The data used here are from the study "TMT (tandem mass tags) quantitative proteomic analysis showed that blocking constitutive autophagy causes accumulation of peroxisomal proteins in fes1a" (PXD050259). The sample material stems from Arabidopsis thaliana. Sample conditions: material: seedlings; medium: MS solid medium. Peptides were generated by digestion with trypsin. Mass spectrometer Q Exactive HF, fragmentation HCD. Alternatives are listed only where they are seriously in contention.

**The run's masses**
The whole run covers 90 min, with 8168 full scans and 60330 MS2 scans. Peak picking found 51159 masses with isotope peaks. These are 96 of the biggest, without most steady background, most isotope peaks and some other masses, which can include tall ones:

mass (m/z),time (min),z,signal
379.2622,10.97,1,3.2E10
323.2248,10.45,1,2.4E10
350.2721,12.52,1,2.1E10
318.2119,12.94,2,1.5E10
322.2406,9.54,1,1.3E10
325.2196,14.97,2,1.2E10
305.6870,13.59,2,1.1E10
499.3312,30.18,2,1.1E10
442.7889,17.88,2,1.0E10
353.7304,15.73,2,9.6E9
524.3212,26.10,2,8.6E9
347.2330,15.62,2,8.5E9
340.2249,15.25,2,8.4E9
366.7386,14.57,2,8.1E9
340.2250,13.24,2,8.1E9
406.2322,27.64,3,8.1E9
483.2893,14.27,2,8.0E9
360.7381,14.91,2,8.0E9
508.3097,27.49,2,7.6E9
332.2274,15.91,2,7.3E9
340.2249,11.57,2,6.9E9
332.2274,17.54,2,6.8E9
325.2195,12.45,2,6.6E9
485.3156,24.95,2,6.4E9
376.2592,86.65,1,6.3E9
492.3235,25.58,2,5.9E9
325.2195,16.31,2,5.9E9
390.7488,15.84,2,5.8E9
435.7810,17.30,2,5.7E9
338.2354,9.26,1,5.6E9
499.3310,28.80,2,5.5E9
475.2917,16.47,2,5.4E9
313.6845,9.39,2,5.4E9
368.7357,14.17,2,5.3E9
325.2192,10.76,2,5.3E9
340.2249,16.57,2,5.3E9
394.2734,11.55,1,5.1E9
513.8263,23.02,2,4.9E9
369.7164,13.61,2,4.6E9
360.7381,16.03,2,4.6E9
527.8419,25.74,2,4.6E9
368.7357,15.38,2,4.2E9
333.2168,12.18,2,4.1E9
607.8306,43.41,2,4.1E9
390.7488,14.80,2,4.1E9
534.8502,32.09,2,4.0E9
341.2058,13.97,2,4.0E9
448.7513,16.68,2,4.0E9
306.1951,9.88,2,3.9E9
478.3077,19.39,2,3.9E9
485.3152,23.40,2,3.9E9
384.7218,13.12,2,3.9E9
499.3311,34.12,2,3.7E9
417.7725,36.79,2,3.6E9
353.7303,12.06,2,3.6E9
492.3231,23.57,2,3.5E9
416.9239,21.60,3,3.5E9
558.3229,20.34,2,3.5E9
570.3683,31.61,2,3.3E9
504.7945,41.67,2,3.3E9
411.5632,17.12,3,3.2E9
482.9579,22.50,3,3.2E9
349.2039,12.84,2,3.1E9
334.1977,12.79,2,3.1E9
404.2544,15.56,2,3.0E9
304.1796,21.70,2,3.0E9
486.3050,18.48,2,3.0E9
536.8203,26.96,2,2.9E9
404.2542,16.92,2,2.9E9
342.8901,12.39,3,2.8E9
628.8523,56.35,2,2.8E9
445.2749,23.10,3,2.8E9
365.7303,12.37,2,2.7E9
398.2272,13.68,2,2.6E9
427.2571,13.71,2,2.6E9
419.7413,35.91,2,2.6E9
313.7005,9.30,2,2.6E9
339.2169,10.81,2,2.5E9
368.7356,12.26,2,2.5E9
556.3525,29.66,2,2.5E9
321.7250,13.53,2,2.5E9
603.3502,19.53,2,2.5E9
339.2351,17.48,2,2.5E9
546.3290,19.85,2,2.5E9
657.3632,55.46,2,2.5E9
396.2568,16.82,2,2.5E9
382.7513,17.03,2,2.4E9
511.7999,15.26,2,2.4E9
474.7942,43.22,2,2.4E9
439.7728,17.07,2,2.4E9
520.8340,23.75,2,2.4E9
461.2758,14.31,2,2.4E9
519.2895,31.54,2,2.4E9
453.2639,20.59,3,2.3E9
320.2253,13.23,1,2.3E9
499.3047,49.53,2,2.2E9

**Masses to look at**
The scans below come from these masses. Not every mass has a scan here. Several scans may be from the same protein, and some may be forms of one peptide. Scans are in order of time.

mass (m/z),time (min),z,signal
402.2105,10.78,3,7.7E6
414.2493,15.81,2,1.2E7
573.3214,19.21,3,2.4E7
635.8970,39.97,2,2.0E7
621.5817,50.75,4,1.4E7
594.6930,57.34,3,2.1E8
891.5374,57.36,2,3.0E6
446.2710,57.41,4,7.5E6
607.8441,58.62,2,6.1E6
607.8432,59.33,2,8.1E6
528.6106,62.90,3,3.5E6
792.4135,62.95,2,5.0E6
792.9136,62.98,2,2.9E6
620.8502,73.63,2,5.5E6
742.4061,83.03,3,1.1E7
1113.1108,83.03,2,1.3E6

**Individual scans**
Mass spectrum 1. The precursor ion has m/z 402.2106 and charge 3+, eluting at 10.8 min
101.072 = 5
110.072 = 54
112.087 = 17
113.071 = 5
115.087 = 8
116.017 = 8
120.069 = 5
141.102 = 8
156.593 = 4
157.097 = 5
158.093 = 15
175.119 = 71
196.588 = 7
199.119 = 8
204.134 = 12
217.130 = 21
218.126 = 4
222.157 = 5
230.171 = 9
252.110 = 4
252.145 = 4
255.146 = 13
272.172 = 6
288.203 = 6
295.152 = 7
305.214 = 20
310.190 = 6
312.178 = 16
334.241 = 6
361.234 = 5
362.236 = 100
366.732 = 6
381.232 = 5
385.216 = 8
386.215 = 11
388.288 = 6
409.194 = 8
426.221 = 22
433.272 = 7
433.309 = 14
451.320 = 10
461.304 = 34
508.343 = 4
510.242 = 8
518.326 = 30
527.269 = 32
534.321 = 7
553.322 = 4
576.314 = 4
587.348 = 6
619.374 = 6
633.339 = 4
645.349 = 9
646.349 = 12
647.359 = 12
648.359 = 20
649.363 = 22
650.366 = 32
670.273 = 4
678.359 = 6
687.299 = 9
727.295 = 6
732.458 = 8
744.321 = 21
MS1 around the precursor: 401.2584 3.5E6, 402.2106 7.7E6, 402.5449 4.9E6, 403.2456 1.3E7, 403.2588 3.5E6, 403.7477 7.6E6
Annotation: y1 at 175.12, y2 at 312.18, y2^2+ at 156.59, y3 at 426.22, y4 at 527.27, y5 at 687.30, y6 at 744.32, b1 at 362.24, b2 at 461.30, b3 at 518.33, b4 at 678.36, y1-17 at 158.09, y2-17 at 295.15, y3-17 at 409.19, y4-17 at 510.24, y5-17 at 670.27, y6-17 at 727.30, a1 at 334.24, a2 at 433.31, a4 at 650.37, internal VG at 157.10, internal NH at 252.11, immonium H at 110.07, immonium R-17 at 112.09, whole tag at 305.21
Ranking:
1) [TMTpro]-GVGC[Carbamidomethyl]TNHR | confident

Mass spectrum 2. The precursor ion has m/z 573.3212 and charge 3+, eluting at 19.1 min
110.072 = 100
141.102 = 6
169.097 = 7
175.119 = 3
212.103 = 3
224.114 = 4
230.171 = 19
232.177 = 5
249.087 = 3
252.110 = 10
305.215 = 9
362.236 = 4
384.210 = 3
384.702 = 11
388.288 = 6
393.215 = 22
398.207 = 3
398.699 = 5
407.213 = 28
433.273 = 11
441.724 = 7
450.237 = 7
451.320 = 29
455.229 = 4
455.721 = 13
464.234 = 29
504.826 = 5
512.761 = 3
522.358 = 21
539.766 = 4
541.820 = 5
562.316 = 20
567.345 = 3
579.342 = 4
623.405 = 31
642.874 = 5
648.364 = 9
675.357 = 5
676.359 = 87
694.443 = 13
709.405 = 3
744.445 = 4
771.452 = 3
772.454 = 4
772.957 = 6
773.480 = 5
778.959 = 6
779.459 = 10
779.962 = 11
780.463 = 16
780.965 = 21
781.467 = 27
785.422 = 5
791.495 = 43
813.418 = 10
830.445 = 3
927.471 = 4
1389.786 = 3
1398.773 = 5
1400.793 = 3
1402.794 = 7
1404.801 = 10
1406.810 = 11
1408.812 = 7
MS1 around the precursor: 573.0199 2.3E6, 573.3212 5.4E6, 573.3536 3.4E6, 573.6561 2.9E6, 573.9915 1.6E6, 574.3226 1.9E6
Annotation: y1 at 451.32, y2 at 522.36, y3 at 623.41, y4 at 694.44, y5 at 791.50, b1 at 362.24, b2 at 433.27, b3 at 562.32, b4 at 676.36, b5 at 813.42, b5^2+ at 407.21, b6^2+ at 464.23, b7^2+ at 512.76, y5-18 at 773.48, b5-18^2+ at 398.21, b5-17^2+ at 398.70, b6-18^2+ at 455.23, b6-17^2+ at 455.72, b8-17^2+ at 539.77, a4 at 648.36, a5 at 785.42, internal PA-28 at 141.10, internal PA at 169.10, internal NP at 212.10, internal NH-28 at 224.11, internal NH at 252.11, immonium H at 110.07, whole tag at 305.22
Ranking:
1) [TMTpro]-GAENHNPATAK[TMTpro] | confident

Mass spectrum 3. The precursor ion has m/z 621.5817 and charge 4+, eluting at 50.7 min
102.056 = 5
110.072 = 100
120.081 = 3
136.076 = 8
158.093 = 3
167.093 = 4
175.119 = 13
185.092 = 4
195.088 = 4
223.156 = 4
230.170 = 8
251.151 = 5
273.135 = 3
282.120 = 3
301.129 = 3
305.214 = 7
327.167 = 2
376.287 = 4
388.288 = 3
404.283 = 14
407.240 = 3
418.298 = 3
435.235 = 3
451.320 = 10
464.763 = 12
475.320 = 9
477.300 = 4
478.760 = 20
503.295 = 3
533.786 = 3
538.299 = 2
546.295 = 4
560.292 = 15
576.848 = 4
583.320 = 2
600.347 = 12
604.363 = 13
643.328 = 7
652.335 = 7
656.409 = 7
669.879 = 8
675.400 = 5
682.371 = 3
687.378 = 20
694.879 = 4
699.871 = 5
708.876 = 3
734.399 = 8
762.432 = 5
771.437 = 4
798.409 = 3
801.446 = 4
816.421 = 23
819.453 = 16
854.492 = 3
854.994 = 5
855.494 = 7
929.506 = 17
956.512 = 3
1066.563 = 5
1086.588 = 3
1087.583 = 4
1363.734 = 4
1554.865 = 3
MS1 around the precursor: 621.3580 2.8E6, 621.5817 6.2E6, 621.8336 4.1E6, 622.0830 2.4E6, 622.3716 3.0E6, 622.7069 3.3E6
Annotation: y1 at 175.12, y4 at 503.30, y5 at 600.35, y6 at 687.38, y7 at 816.42, y8 at 929.51, y9 at 1066.56, y9^2+ at 533.79, y12 at 1363.73, y12^2+ at 682.37, b1 at 404.28, b2 at 475.32, b3 at 604.36, b4 at 675.40, b5 at 762.43, b6 at 819.45, b7 at 956.51, b7^2+ at 478.76, b8^2+ at 560.29, b10^2+ at 652.34, b11^2+ at 708.88, y1-17 at 158.09, y5-17 at 583.32, y7-18 at 798.41, b6-18 at 801.45, b10-18^2+ at 643.33, b11-18^2+ at 699.87, a1 at 376.29, internal GH-28 at 167.09, internal PS at 185.09, internal GH at 195.09, internal LH-28 at 223.16, internal LH at 251.15, internal HY-28 at 273.14, internal SGH at 282.12, internal HY at 301.13, internal PTQ at 327.17, internal PSLH at 435.24, immonium E at 102.06, immonium H at 110.07, immonium Y at 136.08, whole tag at 305.21
Ranking:
1) [TMTpro]-VAEASGHYPSLHLESPTQVR as its M+1 isotope | confident

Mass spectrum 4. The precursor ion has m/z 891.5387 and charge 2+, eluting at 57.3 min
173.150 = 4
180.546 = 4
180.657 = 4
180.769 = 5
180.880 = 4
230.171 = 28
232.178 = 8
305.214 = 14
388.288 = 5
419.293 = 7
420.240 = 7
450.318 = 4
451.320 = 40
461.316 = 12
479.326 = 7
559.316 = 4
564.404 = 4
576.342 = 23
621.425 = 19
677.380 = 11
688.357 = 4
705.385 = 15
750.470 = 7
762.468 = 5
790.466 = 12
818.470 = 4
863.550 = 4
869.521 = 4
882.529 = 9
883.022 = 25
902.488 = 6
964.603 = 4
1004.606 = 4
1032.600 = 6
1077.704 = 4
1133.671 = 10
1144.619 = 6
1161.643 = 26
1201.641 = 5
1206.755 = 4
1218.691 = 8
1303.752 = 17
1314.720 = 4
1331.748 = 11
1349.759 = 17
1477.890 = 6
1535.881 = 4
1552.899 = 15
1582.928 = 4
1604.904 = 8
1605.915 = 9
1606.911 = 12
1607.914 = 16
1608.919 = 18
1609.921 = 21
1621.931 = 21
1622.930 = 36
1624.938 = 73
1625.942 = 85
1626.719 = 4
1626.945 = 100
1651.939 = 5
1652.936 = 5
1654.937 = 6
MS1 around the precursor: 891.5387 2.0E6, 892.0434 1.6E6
Annotation: y1 at 451.32, y2 at 564.40, y3 at 621.43, y4 at 750.47, y5 at 863.55, y6 at 964.60, b1 at 461.32, b2 at 576.34, b3 at 705.39, b4 at 818.47, b6 at 1032.60, b7 at 1161.64, b9 at 1331.75, y9-18 at 1303.75, b2-17 at 559.32, b3-17 at 688.36, b5-17 at 902.49, b7-17 at 1144.62, b8-17 at 1201.64, b9-17 at 1314.72, a6 at 1004.61, p-18^2+ at 882.53, p-17^2+ at 883.02, whole tag at 305.21
Ranking:
1) [TMTpro]-RDELTLEGIK[TMTpro] | confident

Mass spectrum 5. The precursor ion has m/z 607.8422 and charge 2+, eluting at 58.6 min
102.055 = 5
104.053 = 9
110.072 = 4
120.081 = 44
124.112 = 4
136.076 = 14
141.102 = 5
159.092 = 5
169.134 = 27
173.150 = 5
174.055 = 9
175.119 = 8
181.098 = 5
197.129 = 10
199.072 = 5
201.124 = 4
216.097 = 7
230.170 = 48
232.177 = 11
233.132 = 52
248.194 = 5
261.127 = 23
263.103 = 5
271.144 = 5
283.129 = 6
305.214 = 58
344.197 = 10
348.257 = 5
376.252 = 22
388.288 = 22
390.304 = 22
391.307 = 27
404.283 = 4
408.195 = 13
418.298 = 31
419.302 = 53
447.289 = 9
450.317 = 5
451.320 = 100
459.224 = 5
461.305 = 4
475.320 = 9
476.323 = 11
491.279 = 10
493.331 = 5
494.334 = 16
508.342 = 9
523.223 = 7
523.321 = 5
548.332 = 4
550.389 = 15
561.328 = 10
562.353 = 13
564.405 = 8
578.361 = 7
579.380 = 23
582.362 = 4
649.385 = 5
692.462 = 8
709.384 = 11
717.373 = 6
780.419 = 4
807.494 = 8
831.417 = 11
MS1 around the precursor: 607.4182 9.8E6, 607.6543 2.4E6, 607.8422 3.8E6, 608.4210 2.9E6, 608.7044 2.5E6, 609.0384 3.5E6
Annotation: y1 at 451.32, y2 at 579.38, y3 at 692.46, y4 at 807.49, b2 at 261.13, b3 at 408.20, b4 at 523.22, y2-17 at 562.35, b2-64 at 197.13, b3-64 at 344.20, b4-64 at 459.22, a2 at 233.13, immonium M at 104.05, immonium F at 120.08, whole tag at 305.21
Ranking:
1) M[Oxidation]LFDIQK[TMTpro] | confident

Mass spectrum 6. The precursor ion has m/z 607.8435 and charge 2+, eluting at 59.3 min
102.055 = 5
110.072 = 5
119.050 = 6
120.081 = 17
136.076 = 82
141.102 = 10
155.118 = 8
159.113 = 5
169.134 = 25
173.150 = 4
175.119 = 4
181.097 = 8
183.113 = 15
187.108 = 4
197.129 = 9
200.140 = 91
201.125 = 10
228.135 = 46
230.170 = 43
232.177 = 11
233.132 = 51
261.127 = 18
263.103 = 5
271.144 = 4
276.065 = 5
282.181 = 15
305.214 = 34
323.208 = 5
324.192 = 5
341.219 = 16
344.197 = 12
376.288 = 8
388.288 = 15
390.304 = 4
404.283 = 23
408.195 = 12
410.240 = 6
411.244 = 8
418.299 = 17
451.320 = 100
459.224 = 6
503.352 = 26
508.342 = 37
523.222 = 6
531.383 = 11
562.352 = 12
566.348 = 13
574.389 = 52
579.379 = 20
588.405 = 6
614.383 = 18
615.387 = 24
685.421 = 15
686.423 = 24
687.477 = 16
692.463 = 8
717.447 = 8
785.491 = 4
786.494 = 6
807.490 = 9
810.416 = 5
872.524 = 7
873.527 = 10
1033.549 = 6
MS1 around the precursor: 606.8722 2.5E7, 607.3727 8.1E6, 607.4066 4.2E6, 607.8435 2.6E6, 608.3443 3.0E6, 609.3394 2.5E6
Same precursor as scan 5. Shared peaks include scan 5's b2, b3, b4, y1, y2, y3 and y4.
Annotation: y1 at 451.32, y2 at 579.38, y3 at 692.46, y4 at 807.49, b2 at 261.13, b3 at 408.20, b4 at 523.22, y2-17 at 562.35, b2-64 at 197.13, b3-64 at 344.20, b4-64 at 459.22, a2 at 233.13, immonium F at 120.08, whole tag at 305.21
Ranking:
1) M[Oxidation]LFDIQK[TMTpro] | confident

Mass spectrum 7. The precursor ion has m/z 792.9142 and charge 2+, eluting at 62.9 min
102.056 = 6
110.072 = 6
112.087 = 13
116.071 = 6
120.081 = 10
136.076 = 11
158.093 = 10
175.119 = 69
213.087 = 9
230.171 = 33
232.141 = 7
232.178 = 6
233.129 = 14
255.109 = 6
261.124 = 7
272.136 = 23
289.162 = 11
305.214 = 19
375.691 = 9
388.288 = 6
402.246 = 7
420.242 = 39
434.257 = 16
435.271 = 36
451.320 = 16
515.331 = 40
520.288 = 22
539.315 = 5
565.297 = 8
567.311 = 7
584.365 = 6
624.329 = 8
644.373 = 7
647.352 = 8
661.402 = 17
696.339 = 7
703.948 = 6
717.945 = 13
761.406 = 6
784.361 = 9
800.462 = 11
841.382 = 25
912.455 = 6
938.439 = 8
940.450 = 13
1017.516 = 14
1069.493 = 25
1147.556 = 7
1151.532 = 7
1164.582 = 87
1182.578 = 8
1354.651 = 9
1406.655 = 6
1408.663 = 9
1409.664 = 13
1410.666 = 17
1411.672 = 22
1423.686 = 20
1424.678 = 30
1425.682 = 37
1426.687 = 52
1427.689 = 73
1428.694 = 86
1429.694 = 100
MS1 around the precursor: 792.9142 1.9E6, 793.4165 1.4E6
Annotation: y1 at 175.12, y2 at 289.16, y3 at 402.25, y4 at 515.33, y5 at 644.37, y7 at 800.46, y9 at 1017.52, y10 at 1164.58, b1 at 420.24, b2 at 567.31, b3 at 624.33, b4 at 784.36, b5 at 841.38, b6 at 940.45, b7 at 1069.49, b8 at 1182.58, y1-17 at 158.09, y2-17 at 272.14, y10-17 at 1147.56, a2 at 539.32, a6 at 912.46, immonium E at 102.06, immonium R-17 at 112.09, immonium F at 120.08, whole tag at 305.21
Ranking:
1) [TMTpro]-DFGC[Carbamidomethyl]GVELINR as its M+1 isotope | confident

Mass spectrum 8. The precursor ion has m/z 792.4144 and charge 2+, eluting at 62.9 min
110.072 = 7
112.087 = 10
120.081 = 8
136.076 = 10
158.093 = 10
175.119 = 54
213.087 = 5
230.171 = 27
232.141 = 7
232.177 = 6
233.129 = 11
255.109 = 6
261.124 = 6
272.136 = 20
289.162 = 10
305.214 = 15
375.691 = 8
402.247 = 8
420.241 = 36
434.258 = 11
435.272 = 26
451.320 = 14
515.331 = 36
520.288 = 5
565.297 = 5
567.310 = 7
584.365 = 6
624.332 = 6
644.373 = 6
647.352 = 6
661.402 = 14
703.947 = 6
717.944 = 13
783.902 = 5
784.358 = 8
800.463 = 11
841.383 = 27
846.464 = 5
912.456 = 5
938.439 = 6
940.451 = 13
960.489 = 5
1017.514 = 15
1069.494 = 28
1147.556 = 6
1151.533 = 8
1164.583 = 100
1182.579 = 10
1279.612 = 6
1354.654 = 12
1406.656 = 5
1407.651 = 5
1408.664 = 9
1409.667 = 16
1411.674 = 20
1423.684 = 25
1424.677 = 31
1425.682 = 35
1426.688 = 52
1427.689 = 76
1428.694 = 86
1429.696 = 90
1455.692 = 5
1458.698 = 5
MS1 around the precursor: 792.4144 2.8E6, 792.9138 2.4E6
Annotation: y1 at 175.12, y2 at 289.16, y3 at 402.25, y4 at 515.33, y5 at 644.37, y7 at 800.46, y8 at 960.49, y9 at 1017.51, y10 at 1164.58, b1 at 420.24, b2 at 567.31, b3 at 624.33, b4 at 784.36, b5 at 841.38, b6 at 940.45, b7 at 1069.49, b8 at 1182.58, y1-17 at 158.09, y2-17 at 272.14, y10-17 at 1147.56, a6 at 912.46, p-17^2+ at 783.90, immonium R-17 at 112.09, immonium F at 120.08, whole tag at 305.21
Ranking:
1) [TMTpro]-DFGC[Carbamidomethyl]GVELINR | confident
Apparently also in the isolation window: [TMTpro]-EMMQNPDFLR (2+, m/z 792.90): y3 at 435.27, b2 at 565.30, y5 at 647.35, b5 at 938.44, y9 at 1151.53

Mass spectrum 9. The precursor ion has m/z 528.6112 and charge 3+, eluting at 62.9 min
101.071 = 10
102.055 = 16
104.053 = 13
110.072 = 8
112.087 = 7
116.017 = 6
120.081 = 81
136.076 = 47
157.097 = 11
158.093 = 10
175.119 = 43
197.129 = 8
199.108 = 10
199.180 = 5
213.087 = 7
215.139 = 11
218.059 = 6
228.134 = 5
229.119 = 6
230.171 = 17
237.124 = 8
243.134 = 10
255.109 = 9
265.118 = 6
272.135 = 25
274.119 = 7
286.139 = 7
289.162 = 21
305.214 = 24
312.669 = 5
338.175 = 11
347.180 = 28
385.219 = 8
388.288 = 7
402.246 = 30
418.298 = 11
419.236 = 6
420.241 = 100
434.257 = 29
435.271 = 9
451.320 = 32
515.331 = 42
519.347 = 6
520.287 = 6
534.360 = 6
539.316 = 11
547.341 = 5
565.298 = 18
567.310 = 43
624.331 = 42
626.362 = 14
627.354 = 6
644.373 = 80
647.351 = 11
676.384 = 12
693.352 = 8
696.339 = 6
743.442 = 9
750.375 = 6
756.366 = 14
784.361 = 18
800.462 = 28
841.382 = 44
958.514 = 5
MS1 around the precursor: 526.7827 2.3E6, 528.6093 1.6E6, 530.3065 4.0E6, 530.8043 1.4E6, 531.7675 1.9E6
Same neutral mass as scan 8, in a different charge state and at about the same time. Recurring here: scan 8's b4, b5, y1, y2, y3, y4, y5 and y7.
Annotation: y1 at 175.12, y2 at 289.16, y3 at 402.25, y4 at 515.33, y5 at 644.37, y6 at 743.44, y7 at 800.46, b1 at 420.24, b2 at 567.31, b3 at 624.33, b4 at 784.36, b5 at 841.38, y1-17 at 158.09, y2-17 at 272.14, y3-17 at 385.22, y5-18 at 626.36, a2 at 539.32, a4 at 756.37, internal GV at 157.10, internal EL-28 at 215.14, internal GC[Carbamidomethyl] at 218.06, internal IN at 228.13, internal VE at 229.12, internal EL at 243.13, internal GVE at 286.14, immonium E at 102.06, immonium R-17 at 112.09, immonium F at 120.08, whole tag at 305.21
Ranking:
1) [TMTpro]-DFGC[Carbamidomethyl]GVELINR | confident

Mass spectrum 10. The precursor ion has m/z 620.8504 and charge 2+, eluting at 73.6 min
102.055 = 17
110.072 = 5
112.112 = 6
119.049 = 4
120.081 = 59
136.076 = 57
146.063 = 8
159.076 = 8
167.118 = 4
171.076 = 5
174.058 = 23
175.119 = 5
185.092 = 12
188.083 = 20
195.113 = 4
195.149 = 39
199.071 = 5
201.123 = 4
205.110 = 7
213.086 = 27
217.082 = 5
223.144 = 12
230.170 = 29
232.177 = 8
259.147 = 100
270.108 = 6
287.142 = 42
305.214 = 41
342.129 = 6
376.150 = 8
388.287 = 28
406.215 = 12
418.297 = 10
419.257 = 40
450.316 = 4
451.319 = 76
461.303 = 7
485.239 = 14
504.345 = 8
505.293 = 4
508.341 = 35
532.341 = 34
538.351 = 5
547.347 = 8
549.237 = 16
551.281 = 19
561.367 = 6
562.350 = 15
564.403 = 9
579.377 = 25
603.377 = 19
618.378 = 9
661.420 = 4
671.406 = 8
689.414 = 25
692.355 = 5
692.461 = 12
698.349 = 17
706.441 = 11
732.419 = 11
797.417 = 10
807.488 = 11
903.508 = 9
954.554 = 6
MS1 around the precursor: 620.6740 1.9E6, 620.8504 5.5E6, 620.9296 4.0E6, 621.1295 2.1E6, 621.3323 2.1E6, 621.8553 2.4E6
Relative to scan 6, this peptide measures about 26.01 Da heavier. The peaks in common include scan 6's y1, y2, y3 and y4. Moved by the same mass: that scan's b2 to 287.14, b4 to 549.24.
Annotation: y1 at 451.32, y2 at 579.38, y3 at 692.46, y4 at 807.49, y5 at 954.55, b1 at 174.06, b2 at 287.14, b4 at 549.24, y2-18 at 561.37, y2-17 at 562.35, a1 at 146.06, a2 at 259.15, a3 at 406.22, immonium F at 120.08, whole tag at 305.21
Ranking:
1) [Acetyl]-MLFDIQK[TMTpro] | confident

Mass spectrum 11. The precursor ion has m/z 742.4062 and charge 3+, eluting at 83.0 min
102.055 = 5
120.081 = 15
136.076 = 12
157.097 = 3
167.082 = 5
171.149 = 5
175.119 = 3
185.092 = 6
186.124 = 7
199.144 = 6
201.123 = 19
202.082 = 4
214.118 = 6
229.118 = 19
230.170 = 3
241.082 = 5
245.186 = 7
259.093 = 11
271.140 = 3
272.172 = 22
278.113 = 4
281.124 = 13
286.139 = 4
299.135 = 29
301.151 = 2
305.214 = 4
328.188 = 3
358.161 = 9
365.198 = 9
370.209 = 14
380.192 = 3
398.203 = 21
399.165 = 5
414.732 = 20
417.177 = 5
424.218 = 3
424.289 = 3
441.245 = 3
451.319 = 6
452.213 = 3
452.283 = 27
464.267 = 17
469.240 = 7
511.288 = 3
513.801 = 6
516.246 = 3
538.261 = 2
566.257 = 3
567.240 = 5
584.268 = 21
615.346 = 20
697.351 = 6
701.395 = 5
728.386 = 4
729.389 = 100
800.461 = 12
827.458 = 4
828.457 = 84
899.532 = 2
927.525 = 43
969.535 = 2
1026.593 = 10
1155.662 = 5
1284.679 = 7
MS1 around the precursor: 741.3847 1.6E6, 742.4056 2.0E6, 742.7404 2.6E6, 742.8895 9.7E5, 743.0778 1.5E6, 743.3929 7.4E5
Annotation: y2 at 245.19, b1 at 452.28, b2 at 615.35, b3 at 729.39, b4 at 828.46, b5 at 927.53, b6 at 1026.59, b8 at 1284.68, a1 at 424.29, a3 at 701.40, a4 at 800.46, a5 at 899.53, internal PS-28 at 157.10, internal PS-18 at 167.08, internal VV-28 at 171.15, internal PS at 185.09, internal NV-28 at 186.12, internal VV at 199.14, internal VE-28 at 201.12, internal SN at 202.08, internal NV at 214.12, internal VE at 229.12, internal EE-18 at 241.08, internal EE at 259.09, internal YN at 278.11, internal PSN-18 at 281.12, internal VAD at 286.14, internal PSN at 299.14, internal SNV at 301.15, internal VVE at 328.19, internal VEE at 358.16, internal PSNV at 398.20, internal PSNVA at 469.24, internal PSNVAD at 584.27, immonium E at 102.06, immonium F at 120.08, immonium Y at 136.08, whole tag at 305.21
Ranking:
1) [TMTpro]-FYNVVVEELPSNVADLL | probable
2) [TMTpro]-FYNVVVEEPLSNVADLL | unlikely

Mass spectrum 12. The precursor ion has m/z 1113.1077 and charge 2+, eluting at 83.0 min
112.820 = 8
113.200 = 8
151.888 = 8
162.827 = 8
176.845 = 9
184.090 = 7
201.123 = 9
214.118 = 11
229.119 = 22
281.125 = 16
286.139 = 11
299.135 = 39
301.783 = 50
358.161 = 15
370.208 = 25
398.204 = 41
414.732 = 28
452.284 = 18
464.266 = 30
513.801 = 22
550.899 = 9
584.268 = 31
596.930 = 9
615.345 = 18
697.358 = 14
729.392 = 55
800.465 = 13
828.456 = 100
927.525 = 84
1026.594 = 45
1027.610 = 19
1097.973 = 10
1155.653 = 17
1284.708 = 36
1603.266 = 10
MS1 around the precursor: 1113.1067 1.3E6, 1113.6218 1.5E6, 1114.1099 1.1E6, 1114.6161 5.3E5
Same neutral mass as scan 11, at another charge and at about the same time. The peaks in common include scan 11's b1, b2, b3, b4, b5 and b6.
Annotation: b1 at 452.28, b2 at 615.35, b3 at 729.39, b4 at 828.46, b5 at 927.53, b6 at 1026.59, b7 at 1155.65, a4 at 800.47, internal PSN-18 at 281.13, internal VAD at 286.14, internal PSN at 299.14, internal VEE at 358.16, internal PSNV at 398.20, internal PSNVAD at 584.27
Ranking:
1) [TMTpro]-FYNVVVEELPSNVADLL | probable

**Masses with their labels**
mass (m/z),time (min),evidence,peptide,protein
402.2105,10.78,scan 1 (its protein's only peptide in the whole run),[TMTpro]-GVGC[Carbamidomethyl]TNHR,At4g36180 (rests on one peptide)
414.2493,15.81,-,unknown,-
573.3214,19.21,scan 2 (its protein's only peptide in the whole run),[TMTpro]-GAENHNPATAK[TMTpro],RAE1 (rests on one peptide)
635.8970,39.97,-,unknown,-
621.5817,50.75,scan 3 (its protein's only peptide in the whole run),[TMTpro]-VAEASGHYPSLHLESPTQVR as its M+1 isotope,ATP1 (rests on one peptide)
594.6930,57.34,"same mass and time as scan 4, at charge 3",[TMTpro]-RDELTLEGIK[TMTpro],EIF4A1 (or a close relative)
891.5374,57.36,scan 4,[TMTpro]-RDELTLEGIK[TMTpro],EIF4A1 (or a close relative)
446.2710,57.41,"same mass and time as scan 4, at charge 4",[TMTpro]-RDELTLEGIK[TMTpro],EIF4A1 (or a close relative)
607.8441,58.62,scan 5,M[Oxidation]LFDIQK[TMTpro],EIF4A1 (or a close relative)
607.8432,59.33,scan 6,M[Oxidation]LFDIQK[TMTpro],EIF4A1 (or a close relative)
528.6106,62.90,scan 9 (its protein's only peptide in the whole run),[TMTpro]-DFGC[Carbamidomethyl]GVELINR,ATP1 (rests on one peptide)
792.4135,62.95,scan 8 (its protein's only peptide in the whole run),[TMTpro]-DFGC[Carbamidomethyl]GVELINR,ATP1 (rests on one peptide)
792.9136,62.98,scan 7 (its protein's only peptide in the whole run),[TMTpro]-DFGC[Carbamidomethyl]GVELINR as its M+1 isotope,ATP1 (rests on one peptide)
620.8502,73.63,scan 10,[Acetyl]-MLFDIQK[TMTpro],EIF4A1 (or a close relative)
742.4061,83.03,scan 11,[TMTpro]-FYNVVVEELPSNVADLL,EIF4A1 (or a close relative)
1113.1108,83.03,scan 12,[TMTpro]-FYNVVVEELPSNVADLL,EIF4A1 (or a close relative)

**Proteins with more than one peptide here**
- Scans 3, 7, 8 and 9: 2 peptides of Probable pterin-4-alpha-carbinolamine dehydratase, chloroplastic (ATP1, Q9LU63). These scans cover residues 149-159 and 163-182 of its 220 residues.
- Scans 4, 5, 6, 10, 11 and 12: 3 peptides of Eukaryotic initiation factor 4A-1 (EIF4A1, P41376). These scans cover residues 244-253 and 389-412 of its 412 residues. Each could also come from a close relative.